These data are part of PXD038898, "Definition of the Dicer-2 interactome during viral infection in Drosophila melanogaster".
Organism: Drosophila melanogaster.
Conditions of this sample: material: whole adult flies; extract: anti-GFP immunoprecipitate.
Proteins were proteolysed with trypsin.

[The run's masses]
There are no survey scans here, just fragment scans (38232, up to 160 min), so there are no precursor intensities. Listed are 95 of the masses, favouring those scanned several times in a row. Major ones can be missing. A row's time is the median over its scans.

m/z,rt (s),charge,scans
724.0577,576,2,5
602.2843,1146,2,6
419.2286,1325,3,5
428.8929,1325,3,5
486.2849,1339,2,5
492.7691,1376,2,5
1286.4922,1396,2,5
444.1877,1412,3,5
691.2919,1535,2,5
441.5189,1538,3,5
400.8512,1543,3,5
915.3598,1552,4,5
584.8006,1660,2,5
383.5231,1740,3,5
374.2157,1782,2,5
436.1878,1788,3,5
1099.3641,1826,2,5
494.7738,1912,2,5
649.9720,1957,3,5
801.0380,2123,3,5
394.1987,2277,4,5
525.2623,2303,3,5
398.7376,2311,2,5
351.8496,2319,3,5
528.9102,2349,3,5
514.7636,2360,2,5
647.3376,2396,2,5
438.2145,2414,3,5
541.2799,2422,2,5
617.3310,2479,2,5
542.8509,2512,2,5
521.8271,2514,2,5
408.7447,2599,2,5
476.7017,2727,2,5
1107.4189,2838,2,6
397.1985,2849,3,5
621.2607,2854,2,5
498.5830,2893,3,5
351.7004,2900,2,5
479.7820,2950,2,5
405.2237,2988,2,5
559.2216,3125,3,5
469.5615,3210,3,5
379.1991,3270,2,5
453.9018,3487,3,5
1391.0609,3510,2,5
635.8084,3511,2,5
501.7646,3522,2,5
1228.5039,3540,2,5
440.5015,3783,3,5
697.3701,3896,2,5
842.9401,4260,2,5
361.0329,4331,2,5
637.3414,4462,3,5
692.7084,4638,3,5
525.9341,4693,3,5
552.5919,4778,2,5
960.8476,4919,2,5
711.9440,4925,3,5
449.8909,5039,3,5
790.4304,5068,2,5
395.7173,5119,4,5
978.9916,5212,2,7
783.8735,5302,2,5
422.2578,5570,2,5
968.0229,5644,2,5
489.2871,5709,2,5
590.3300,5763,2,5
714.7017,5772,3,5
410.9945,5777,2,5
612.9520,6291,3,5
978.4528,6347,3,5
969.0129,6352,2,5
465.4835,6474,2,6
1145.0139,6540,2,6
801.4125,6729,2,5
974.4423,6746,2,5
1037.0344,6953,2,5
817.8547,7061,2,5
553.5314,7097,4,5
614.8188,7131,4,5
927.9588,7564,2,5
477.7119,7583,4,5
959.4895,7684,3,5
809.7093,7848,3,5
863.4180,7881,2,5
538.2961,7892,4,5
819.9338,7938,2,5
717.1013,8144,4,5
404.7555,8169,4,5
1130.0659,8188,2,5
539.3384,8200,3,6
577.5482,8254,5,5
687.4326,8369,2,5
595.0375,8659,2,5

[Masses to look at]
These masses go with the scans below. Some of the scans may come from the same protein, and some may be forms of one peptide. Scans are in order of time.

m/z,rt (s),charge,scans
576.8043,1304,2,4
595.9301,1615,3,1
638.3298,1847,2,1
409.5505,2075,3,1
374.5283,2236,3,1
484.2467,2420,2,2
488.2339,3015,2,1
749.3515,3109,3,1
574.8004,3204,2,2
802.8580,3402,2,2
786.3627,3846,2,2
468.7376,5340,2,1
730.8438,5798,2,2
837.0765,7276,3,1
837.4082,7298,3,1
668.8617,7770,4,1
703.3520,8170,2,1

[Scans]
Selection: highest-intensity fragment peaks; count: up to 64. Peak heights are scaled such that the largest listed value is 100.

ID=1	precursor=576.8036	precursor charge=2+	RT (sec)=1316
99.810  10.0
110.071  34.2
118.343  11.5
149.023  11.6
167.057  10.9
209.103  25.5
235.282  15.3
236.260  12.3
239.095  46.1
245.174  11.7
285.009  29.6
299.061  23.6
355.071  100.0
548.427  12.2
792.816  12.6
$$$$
Suggested sequence: HAASAPTTPTAK [45%]
Source protein: Ciz1 zinc finger protein, isoform A (Ciz1, Q9VT61), if the peptide is right
Explained peaks: 110.07 (imm H), 209.10 (b2)

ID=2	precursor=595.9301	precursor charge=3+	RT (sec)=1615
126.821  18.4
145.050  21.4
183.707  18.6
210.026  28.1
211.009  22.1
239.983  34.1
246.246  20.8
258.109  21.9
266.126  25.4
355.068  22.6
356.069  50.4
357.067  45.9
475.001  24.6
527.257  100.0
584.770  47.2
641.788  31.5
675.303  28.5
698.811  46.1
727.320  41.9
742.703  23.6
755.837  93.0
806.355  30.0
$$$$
Suggested sequence: SSTGGGGNN(deam)GGSSSSYRPR [90%]
Source protein: Ciz1 zinc finger protein, isoform A (Ciz1, Q9VT61)
Explained peaks: 258.11 (b3-H2O), 527.26 (y10++), 584.77 (y11++), 641.79 (y12++), 698.81 (y14++), 727.32 (y15++), 755.84 (y16++), 806.36 (y17++)

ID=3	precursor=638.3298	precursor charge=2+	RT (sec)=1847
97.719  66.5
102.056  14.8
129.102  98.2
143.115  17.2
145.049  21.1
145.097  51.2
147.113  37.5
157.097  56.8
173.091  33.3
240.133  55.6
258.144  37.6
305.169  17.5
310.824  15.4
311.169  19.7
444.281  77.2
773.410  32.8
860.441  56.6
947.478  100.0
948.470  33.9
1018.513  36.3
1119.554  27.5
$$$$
Suggested sequence: GVTASSSNQPTVK [99%]
Source protein: Pre-mRNA cleavage complex 2 protein Pcf11 (Pcf11, A1Z9W4)
Explained peaks: 129.10 (a2), 145.10 (int. TA-CO), 147.11 (y1), 157.10 (b2), 173.09 (int. TA), 240.13 (b3-H2O), 258.14 (b3), 311.17 (b4-H2O), 444.28 (y4), 773.41 (y7), 860.44 (y8), 947.48 (y9), 1018.51 (y10), 1119.55 (y11)

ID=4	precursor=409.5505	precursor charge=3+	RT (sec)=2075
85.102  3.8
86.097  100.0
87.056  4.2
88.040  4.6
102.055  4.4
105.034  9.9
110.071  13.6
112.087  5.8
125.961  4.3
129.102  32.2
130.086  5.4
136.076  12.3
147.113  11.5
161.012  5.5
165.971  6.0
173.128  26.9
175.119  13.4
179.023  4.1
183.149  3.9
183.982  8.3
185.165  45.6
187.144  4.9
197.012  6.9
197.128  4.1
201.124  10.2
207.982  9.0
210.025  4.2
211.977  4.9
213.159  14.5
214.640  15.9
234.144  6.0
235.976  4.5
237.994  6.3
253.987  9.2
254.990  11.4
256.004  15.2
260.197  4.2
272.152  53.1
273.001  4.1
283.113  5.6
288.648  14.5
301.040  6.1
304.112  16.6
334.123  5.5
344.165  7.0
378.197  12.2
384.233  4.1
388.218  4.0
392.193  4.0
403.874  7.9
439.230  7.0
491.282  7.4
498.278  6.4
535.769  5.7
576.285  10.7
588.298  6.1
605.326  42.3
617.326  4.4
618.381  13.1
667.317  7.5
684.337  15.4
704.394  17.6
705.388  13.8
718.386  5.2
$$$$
Suggested sequence: RIGGNADDRPR [98%]
Source protein: Zinc finger protein swm (swm, Q9VIV2)
Explained peaks: 86.10 (imm L/I), 87.06 (imm N), 88.04 (imm D), 112.09 (imm R-NH3), 175.12 (y1), 214.64 (y3++), 272.15 (y4++), 384.23 (b4), 403.87 (prec-NH3+++), 498.28 (b5), 535.77 (y10++), 667.32 (b7-NH3), 684.34 (b7)

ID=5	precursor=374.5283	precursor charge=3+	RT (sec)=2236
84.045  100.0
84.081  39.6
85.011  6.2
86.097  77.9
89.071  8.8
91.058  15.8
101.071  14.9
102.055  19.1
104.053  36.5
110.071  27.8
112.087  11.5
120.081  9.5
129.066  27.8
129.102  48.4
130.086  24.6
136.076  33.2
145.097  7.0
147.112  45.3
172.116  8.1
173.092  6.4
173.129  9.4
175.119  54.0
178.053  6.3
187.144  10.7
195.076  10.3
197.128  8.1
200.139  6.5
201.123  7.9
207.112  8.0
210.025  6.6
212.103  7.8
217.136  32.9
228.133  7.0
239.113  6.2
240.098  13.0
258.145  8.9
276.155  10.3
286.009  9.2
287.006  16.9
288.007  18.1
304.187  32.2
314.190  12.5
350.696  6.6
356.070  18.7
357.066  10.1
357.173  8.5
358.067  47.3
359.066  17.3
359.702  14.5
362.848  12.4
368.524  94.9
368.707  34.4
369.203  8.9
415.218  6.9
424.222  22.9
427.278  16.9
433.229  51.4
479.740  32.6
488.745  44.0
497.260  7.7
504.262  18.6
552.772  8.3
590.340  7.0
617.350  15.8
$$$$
Suggested sequence: QQEEYLRR [99%]
Source protein: Neurabin-1 (Spn, M9NFI9)
Explained peaks: 84.05 (imm E-H2O), 86.10 (imm L/I), 101.07 (a1), 102.06 (imm E), 112.09 (imm R-NH3), 136.08 (imm Y), 175.12 (y1), 239.11 (b2-H2O), 240.10 (b2-NH3), 304.19 (y4++), 314.19 (y2-NH3), 359.70 (y5-H2O++), 368.52 (prec-H2O+++), 368.71 (y5++), 424.22 (y6-H2O++), 427.28 (y3-NH3), 433.23 (y6++), 488.75 (y7-NH3++), 497.26 (y7++), 590.34 (y4-NH3)

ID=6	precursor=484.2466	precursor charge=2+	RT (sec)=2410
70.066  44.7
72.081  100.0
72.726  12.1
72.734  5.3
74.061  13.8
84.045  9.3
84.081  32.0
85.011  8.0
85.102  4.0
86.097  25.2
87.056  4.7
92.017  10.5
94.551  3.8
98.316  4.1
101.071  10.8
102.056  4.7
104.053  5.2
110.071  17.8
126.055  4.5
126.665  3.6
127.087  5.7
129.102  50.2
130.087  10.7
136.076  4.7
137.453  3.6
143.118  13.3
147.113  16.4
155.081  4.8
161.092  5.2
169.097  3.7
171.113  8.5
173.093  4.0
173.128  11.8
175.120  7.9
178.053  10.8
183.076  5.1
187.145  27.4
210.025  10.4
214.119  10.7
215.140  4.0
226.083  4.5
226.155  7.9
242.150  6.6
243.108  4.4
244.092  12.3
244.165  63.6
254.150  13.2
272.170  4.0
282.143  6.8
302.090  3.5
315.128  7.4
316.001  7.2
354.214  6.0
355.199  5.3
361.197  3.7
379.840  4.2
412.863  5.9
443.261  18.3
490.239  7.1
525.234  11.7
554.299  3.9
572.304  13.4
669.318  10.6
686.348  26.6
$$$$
Suggested sequence: (pyro)-QAVNEAQPK [99%]
Source protein: Neurabin-1 (Spn, M9NFI9)
Explained peaks: 70.07 (imm P), 72.08 (imm V), 84.05 (a1), 84.08 (imm K-NH3), 87.06 (imm N), 101.07 (imm Q), 102.06 (imm E), 129.10 (y1-H2O), 130.09 (y1-NH3), 143.12 (int. AV-CO), 147.11 (y1), 155.08 (a2), 171.11 (int. AV), 183.08 (b2), 214.12 (int. VN), 226.08 (int. NE-H2O), 226.16 (y2-H2O), 244.09 (int. NE), 244.17 (y2), 254.15 (a3), 282.14 (b3), 315.13 (int. NEA), 354.21 (y3-H2O), 355.20 (y3-NH3), 443.26 (y4), 525.23 (b5), 554.30 (y5-H2O), 572.30 (y5), 669.32 (y6-NH3), 686.35 (y6)

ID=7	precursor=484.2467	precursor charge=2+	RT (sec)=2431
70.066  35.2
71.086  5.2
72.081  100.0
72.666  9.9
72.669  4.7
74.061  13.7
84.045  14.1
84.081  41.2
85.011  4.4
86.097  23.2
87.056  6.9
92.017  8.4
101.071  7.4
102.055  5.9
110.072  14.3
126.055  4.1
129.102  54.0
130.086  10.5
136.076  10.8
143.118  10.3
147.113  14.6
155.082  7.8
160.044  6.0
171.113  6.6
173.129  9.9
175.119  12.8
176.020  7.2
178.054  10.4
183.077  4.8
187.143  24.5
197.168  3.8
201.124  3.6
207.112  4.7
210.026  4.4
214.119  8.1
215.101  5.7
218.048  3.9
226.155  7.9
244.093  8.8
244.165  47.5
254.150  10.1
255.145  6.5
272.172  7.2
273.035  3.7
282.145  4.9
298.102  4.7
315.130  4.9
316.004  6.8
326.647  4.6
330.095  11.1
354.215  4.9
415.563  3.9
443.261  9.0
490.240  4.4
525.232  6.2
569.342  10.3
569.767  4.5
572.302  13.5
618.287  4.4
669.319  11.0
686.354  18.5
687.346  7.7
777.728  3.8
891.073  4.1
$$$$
Same precursor as scan 6 and at about the same time. Shared peaks include that scan's b2, b3, b5, y1, y2, y4, y5 and y6.
Suggested sequence: (pyro)-QAVNEAQPK [99%]
Source protein: Neurabin-1 (Spn, M9NFI9)
Explained peaks: 70.07 (imm P), 72.08 (imm V), 84.05 (a1), 84.08 (imm K-NH3), 87.06 (imm N), 101.07 (imm Q), 102.06 (imm E), 129.10 (y1-H2O), 130.09 (y1-NH3), 143.12 (int. AV-CO), 147.11 (y1), 155.08 (a2), 171.11 (int. AV), 183.08 (b2), 214.12 (int. VN), 226.16 (y2-H2O), 244.09 (int. NE), 244.17 (y2), 254.15 (a3), 282.15 (b3), 315.13 (int. NEA), 354.22 (y3-H2O), 443.26 (y4), 525.23 (b5), 572.30 (y5), 669.32 (y6-NH3), 686.35 (y6)

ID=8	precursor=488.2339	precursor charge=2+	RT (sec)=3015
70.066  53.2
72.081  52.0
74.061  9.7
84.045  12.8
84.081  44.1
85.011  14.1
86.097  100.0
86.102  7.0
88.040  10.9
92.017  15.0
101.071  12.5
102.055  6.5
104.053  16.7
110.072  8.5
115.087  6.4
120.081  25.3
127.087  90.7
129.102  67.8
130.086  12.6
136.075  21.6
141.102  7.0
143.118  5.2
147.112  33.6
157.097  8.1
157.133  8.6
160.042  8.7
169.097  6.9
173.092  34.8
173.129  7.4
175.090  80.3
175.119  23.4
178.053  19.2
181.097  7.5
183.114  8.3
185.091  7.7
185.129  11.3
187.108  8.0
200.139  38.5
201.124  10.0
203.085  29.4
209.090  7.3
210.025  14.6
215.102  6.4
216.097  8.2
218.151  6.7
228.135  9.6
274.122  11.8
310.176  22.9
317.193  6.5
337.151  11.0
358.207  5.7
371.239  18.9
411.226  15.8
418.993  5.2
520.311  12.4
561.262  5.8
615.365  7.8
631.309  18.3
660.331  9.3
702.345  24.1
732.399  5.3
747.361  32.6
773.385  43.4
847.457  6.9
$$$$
Suggested sequence: AMAAGYTYK [99%]
Source protein: Neurabin-1 (Spn, M9NFI9)
Explained peaks: 74.06 (imm T), 84.08 (imm K-NH3), 104.05 (imm M), 129.10 (y1-H2O), 130.09 (y1-NH3), 136.08 (imm Y), 147.11 (y1), 175.09 (a2), 203.09 (b2), 274.12 (b3), 310.18 (y2), 411.23 (y3), 631.31 (y5), 702.35 (y6), 773.39 (y7)

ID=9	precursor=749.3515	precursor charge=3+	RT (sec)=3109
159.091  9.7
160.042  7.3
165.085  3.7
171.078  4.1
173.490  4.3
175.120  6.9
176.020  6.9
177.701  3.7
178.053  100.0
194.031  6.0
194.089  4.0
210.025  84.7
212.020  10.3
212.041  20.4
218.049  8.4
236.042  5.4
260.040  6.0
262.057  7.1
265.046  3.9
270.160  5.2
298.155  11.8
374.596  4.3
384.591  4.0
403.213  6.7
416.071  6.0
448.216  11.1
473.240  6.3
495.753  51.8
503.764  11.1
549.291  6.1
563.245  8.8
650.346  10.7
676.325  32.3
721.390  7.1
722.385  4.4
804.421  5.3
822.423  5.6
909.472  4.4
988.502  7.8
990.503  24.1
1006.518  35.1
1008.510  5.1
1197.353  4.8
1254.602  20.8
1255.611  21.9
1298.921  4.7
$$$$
Suggested sequence: ADSTETETTTTTPSTATTATTR isolated at M+1 [90%]
Source protein: Neurabin-1 (Spn, M9NFI9)
Explained peaks: 175.12 (y1), 403.21 (y8-NH3++), 503.76 (y10++), 549.29 (y5), 650.35 (y6), 721.39 (y7), 804.42 (y8-H2O), 822.42 (y8), 909.47 (y9), 988.50 (y10-H2O), 1006.52 (y10)

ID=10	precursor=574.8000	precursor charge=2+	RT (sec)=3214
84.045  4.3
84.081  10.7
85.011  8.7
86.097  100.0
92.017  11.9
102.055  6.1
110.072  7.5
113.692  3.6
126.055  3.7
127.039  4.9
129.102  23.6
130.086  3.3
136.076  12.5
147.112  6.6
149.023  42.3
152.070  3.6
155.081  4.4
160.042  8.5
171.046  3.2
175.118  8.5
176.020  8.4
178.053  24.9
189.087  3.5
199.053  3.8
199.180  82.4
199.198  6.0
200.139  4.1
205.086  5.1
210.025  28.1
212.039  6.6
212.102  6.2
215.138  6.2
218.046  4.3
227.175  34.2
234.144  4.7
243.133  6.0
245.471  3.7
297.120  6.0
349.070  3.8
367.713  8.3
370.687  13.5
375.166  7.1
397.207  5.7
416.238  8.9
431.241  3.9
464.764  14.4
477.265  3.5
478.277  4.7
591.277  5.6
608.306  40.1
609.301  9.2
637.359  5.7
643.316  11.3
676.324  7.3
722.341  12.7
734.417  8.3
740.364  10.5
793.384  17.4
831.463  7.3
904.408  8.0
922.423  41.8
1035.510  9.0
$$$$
Suggested sequence: LLEANPNYSK [99%]
Source protein: AT15809p (mfas-RK, E8NH73)
Explained peaks: 84.05 (imm E-H2O), 84.08 (imm K-NH3), 86.10 (imm L/I), 102.06 (imm E), 129.10 (y1-H2O), 130.09 (y1-NH3), 136.08 (imm Y), 147.11 (y1), 199.18 (a2), 212.10 (int. NP), 215.14 (int. LE-CO), 227.18 (b2), 234.14 (y2), 243.13 (int. LE), 375.17 (int. PNY), 397.21 (y3), 591.28 (y5-NH3), 608.31 (y5), 722.34 (y6), 793.38 (y7), 904.41 (y8-H2O), 922.42 (y8), 1035.51 (y9)

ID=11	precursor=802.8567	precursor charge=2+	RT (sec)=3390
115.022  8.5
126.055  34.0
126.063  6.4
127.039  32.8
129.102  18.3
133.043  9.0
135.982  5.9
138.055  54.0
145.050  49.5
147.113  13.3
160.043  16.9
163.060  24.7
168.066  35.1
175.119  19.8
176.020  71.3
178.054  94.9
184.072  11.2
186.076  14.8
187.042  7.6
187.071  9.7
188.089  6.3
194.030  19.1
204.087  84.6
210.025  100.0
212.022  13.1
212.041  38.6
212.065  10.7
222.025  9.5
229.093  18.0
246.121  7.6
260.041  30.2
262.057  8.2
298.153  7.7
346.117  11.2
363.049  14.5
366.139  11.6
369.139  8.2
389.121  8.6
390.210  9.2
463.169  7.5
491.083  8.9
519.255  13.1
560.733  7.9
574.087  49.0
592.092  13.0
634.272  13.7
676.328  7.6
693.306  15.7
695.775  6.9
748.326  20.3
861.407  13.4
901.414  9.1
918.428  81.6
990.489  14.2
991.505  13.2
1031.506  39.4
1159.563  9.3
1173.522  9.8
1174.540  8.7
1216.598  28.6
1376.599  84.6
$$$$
Suggested sequence: NNC(cam)GQLGLNDETNR [99%]
Source protein: HECT and RLD domain containing E3 ubiquitin ligase 4, isoform C (Herc4, E8NHA2)
Explained peaks: 133.04 (imm C(cam)), 175.12 (y1), 212.07 (b2-NH3), 229.09 (b2), 346.12 (int. C(cam)GQ), 389.12 (b3), 390.21 (y3), 519.26 (y4), 634.27 (y5), 748.33 (y6), 861.41 (y7), 901.41 (y8-NH3), 918.43 (y8), 1031.51 (y9), 1159.56 (y10), 1216.60 (y11), 1376.60 (y12)

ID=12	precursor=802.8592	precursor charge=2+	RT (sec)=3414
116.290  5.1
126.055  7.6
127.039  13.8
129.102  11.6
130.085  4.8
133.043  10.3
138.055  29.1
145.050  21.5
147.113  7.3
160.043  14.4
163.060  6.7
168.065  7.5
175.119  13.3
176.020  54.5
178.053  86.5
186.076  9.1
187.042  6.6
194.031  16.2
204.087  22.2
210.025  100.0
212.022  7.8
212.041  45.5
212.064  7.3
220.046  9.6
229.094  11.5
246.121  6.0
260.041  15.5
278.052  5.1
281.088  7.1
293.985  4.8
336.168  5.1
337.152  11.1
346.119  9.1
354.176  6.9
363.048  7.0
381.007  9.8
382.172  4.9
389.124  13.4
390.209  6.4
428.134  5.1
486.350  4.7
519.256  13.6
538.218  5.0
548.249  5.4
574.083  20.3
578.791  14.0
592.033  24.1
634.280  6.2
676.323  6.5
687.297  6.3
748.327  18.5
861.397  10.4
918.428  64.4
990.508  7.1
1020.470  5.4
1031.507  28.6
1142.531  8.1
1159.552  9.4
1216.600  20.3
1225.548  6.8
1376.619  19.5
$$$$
Same precursor as scan 11 and at about the same time. Shared peaks include that scan's y5, y6, y7, y8, y9, y10, y11 and y12.
Suggested sequence: NNC(cam)GQLGLNDETNR [99%]
Source protein: HECT and RLD domain containing E3 ubiquitin ligase 4, isoform C (Herc4, E8NHA2)
Explained peaks: 133.04 (imm C(cam)), 175.12 (y1), 212.06 (b2-NH3), 229.09 (b2), 346.12 (int. C(cam)GQ), 389.12 (b3), 390.21 (y3), 428.13 (b4-H2O), 519.26 (y4), 634.28 (y5), 687.30 (b6), 748.33 (y6), 861.40 (y7), 918.43 (y8), 1031.51 (y9), 1142.53 (y10-NH3), 1159.55 (y10), 1216.60 (y11), 1376.62 (y12)

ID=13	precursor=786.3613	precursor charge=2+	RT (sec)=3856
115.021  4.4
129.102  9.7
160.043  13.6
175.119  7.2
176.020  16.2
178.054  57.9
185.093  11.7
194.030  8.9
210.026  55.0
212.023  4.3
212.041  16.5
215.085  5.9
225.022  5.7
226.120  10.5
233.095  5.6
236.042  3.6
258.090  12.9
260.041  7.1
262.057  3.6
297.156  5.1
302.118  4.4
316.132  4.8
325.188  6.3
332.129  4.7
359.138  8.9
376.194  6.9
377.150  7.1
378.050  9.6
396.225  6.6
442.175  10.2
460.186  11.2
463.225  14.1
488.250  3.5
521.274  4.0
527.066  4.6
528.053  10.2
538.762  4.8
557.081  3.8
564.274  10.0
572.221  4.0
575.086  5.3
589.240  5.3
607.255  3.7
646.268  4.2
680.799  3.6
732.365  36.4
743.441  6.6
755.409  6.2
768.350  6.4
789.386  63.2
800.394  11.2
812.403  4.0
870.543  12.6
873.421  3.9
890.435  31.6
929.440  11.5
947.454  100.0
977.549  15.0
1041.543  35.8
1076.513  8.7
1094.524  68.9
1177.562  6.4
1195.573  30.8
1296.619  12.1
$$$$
Suggested sequence: GSMTTFGTGPATSSNR [99%]
Source protein: Neurabin-1 (Spn, M9NFI9)
Explained peaks: 175.12 (y1), 215.09 (int. MT-H2O), 226.12 (int. GPA), 233.10 (int. MT), 258.09 (b3-H2O), 359.14 (b4-H2O), 376.19 (y3), 377.15 (b4), 460.19 (b5-H2O), 463.23 (y4), 538.76 (y11-H2O++), 564.27 (y5), 607.26 (b6-H2O), 732.37 (y7), 789.39 (y8), 890.44 (y9), 929.44 (y10-H2O), 947.45 (y10), 1076.51 (y11-H2O), 1094.52 (y11), 1177.56 (y12-H2O), 1195.57 (y12), 1296.62 (y13)

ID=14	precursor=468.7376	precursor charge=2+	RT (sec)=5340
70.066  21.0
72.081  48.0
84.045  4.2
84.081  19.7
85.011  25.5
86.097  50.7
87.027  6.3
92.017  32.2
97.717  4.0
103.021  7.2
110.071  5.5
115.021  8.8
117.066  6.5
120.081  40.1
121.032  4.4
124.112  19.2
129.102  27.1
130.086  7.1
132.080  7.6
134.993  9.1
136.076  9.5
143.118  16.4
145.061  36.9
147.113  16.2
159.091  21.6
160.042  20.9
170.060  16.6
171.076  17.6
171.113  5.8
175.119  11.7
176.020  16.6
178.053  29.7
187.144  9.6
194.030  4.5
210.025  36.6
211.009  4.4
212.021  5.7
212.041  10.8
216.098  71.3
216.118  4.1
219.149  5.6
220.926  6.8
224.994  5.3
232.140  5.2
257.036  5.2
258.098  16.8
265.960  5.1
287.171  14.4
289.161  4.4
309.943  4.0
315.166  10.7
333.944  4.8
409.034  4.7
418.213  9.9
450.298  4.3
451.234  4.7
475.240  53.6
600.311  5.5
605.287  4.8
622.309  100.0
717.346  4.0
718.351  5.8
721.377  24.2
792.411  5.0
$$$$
Suggested sequence: SGAVFGWGR [99%]
Source protein: HECT and RLD domain containing E3 ubiquitin ligase 4, isoform C (Herc4, E8NHA2)
Explained peaks: 72.08 (imm V), 117.07 (a2), 120.08 (imm F), 143.12 (int. AV-CO), 145.06 (b2), 159.09 (imm W), 171.11 (int. AV), 175.12 (y1), 216.10 (b3), 232.14 (y2), 287.17 (a4), 315.17 (b4), 475.24 (y4), 605.29 (y5-NH3), 622.31 (y5), 721.38 (y6), 792.41 (y7)

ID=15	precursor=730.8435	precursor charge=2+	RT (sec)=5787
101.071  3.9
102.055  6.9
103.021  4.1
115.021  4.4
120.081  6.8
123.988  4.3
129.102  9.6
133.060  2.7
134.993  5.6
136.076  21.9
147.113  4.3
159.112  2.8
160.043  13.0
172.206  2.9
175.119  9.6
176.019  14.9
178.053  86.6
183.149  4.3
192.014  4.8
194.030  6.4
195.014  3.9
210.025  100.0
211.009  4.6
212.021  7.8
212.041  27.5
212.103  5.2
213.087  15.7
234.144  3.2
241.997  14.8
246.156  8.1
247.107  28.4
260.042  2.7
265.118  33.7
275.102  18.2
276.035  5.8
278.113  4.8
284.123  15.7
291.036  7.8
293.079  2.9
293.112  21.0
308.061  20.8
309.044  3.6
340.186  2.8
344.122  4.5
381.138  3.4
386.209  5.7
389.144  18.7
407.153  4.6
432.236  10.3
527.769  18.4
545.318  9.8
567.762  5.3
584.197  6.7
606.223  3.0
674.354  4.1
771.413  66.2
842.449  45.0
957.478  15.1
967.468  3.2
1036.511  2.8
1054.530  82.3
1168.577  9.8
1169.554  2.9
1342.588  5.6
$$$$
Suggested sequence: EYNPDAPEIWAR [99%]
Source protein: Zinc finger protein swm (swm, Q9VIV2)
Explained peaks: 102.06 (a1), 136.08 (imm Y), 175.12 (y1), 212.10 (int. NP), 213.09 (int. PD), 246.16 (y2), 265.12 (a2), 275.10 (b2-H2O), 278.11 (int. YN), 284.12 (int. PDA), 293.11 (b2), 340.19 (int. PEI), 386.21 (y6++), 389.14 (b3-H2O), 407.15 (b3), 432.24 (y3), 527.77 (y9++), 545.32 (y4), 674.35 (y5), 771.41 (y6), 842.45 (y7), 957.48 (y8), 1036.51 (y9-H2O), 1054.53 (y9), 1168.58 (y10)

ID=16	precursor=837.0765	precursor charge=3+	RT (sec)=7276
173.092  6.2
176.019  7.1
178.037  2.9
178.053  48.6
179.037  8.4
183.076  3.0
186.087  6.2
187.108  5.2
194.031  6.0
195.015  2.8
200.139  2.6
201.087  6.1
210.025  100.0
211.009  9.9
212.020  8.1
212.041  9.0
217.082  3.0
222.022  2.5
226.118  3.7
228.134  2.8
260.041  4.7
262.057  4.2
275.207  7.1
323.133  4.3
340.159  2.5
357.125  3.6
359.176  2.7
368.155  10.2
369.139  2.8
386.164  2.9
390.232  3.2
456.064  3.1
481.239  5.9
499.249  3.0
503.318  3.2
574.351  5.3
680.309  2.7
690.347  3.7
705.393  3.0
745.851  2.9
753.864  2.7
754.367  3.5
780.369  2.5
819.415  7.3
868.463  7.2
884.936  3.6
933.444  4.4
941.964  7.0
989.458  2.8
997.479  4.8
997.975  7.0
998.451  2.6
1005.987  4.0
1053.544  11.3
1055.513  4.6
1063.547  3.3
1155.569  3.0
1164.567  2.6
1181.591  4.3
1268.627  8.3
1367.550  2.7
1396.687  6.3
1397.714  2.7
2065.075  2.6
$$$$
Suggested sequence: EAANLQNMLQQSQGQYMALDKK [99%]
Source protein: Neurabin-1 (Spn, M9NFI9)
Explained peaks: 173.09 (a2), 183.08 (b2-H2O), 187.11 (y3-NH3++), 201.09 (b2), 275.21 (y2), 359.18 (int. NML), 368.16 (b4-H2O), 369.14 (b4-NH3), 386.16 (b4), 390.23 (y3), 481.24 (b5-H2O), 499.25 (b5), 503.32 (y4), 574.35 (y5), 705.39 (y6), 753.86 (y13-H2O++), 754.37 (y13-NH3++), 819.42 (y14++), 868.46 (y7), 884.94 (y15++), 933.44 (y16-NH3++), 941.96 (y16++), 997.48 (y17-NH3++), 997.98 (y17-NH3++ M+1), 1005.99 (y17++), 1053.54 (y9), 1164.57 (y10-NH3), 1181.59 (y10), 1268.63 (y11), 1396.69 (y12)

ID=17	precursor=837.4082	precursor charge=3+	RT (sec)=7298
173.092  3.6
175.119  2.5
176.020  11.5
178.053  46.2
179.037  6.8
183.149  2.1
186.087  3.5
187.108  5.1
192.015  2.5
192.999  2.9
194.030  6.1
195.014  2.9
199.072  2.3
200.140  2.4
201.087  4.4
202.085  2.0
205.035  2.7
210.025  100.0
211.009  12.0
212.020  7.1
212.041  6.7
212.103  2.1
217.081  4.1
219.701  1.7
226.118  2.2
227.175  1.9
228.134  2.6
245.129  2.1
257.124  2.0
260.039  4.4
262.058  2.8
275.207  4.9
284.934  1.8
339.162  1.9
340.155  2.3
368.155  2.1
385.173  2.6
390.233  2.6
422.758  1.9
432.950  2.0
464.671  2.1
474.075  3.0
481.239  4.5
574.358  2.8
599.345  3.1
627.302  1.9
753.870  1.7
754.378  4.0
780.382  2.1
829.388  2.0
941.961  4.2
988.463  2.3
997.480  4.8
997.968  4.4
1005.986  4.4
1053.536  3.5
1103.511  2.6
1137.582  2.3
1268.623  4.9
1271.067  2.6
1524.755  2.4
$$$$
Suggested sequence: EAANLQNMLQQSQGQYMALDKK isolated at M+1 [90%]
Source protein: Neurabin-1 (Spn, M9NFI9)
Explained peaks: 173.09 (a2), 187.11 (y3-NH3++), 201.09 (b2), 275.21 (y2), 368.16 (b4-H2O), 390.23 (y3), 481.24 (b5-H2O), 574.36 (y5), 627.30 (b6), 753.87 (y13-H2O++), 754.38 (y13-H2O++ M+1), 941.96 (y16++), 997.48 (y17-NH3++), 1005.99 (y17++), 1053.54 (y9), 1268.62 (y11), 1524.76 (y13)

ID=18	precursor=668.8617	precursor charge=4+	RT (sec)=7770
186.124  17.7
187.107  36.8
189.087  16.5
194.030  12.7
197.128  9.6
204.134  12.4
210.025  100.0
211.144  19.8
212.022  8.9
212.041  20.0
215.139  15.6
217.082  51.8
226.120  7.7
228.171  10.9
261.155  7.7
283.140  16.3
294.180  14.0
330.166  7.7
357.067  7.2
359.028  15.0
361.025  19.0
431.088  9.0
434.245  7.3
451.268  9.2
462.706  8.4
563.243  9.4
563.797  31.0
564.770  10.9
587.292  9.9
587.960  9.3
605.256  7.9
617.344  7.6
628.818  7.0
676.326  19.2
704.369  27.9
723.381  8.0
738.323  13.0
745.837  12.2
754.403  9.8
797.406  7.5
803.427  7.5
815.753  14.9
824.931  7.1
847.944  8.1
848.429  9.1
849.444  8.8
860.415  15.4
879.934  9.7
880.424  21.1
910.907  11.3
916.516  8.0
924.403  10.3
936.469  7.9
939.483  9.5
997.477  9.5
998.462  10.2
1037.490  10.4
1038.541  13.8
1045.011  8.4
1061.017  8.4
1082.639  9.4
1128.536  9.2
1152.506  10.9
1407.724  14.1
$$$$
Suggested sequence: KVPVKDELDAAVPQHELLDNSINK [90%]
Source protein: Neurabin-1 (Spn, M9NFI9)
Explained peaks: 204.13 (b4-NH3++), 211.14 (b2-NH3), 228.17 (b2), 261.16 (y2), 704.37 (y12++), 803.43 (y7), 815.75 (y22+++), 824.93 (y15++), 916.52 (y8), 1061.02 (y19++), 1407.72 (y12)

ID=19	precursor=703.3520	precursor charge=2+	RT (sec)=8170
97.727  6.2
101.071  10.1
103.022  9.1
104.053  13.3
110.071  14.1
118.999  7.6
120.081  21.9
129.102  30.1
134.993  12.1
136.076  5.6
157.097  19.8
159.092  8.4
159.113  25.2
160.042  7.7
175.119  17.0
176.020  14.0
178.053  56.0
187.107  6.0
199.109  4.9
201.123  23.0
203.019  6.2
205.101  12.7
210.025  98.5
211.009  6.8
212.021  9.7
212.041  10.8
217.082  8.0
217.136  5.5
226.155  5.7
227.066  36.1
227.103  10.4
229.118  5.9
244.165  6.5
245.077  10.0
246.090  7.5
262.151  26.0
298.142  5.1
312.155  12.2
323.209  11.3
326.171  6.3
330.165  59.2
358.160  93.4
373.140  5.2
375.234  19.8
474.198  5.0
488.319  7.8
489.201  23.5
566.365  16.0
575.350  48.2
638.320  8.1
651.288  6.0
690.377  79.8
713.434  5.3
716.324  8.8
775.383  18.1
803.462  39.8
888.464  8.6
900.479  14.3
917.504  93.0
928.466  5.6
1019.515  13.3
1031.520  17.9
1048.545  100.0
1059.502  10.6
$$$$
Suggested sequence: (ac)-SDIMNIDSIISR [99%]
Source protein: Serine/threonine-protein phosphatase alpha-1 isoform (Pp1alpha-96A, P48461)
Explained peaks: 104.05 (imm M), 175.12 (y1), 201.12 (int. SI), 217.08 (a2), 227.07 (b2-H2O), 229.12 (int. DI), 245.08 (b2), 246.09 (int. MN), 262.15 (y2), 330.17 (a3), 358.16 (b3), 375.23 (y3), 474.20 (int. DIMN), 488.32 (y4), 489.20 (b4), 575.35 (y5), 690.38 (y6), 716.32 (b6), 803.46 (y7), 900.48 (y8-NH3), 917.50 (y8), 1031.52 (y9-NH3), 1048.55 (y9)

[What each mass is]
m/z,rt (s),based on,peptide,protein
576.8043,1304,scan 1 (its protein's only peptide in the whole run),HAASAPTTPTAK (only a guess),"Ciz1, if the peptide is right (rests on one peptide)"
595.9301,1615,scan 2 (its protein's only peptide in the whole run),SSTGGGGNN(deam)GGSSSSYRPR,Ciz1 (rests on one peptide)
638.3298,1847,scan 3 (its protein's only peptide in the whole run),GVTASSSNQPTVK,Pcf11 (rests on one peptide)
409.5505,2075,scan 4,RIGGNADDRPR,swm
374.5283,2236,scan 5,QQEEYLRR,Spn
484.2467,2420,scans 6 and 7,(pyro)-QAVNEAQPK,Spn
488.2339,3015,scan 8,AMAAGYTYK,Spn
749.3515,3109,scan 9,ADSTETETTTTTPSTATTATTR isolated at M+1,Spn
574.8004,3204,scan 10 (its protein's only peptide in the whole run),LLEANPNYSK,mfas-RK (rests on one peptide)
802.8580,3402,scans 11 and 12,NNC(cam)GQLGLNDETNR,Herc4
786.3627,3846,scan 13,GSMTTFGTGPATSSNR,Spn
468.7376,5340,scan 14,SGAVFGWGR,Herc4
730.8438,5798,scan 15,EYNPDAPEIWAR,swm
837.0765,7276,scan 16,EAANLQNMLQQSQGQYMALDKK,Spn
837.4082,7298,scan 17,EAANLQNMLQQSQGQYMALDKK isolated at M+1,Spn
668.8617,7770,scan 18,KVPVKDELDAAVPQHELLDNSINK,Spn
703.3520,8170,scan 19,(ac)-SDIMNIDSIISR,Pp1alpha-96A

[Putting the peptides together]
- Scans 4 and 15: 2 peptides of Zinc finger protein swm (swm, Q9VIV2). These scans cover residues 300-310 and 409-420 of its 1062 residues.
- Scans 5, 6, 7, 8, 9, 13, 16, 17 and 18: 7 peptides of Neurabin-1 (Spn, M9NFI9). These scans cover residues 1013-1034, 1377-1384, 1484-1505, 1625-1648, 1850-1865, 1962-1970 and 2041-2049 of its 2148 residues.
- Scans 11, 12 and 14: 2 peptides of HECT and RLD domain containing E3 ubiquitin ligase 4, isoform C (Herc4, E8NHA2). These scans cover residues 221-243 of its 1062 residues.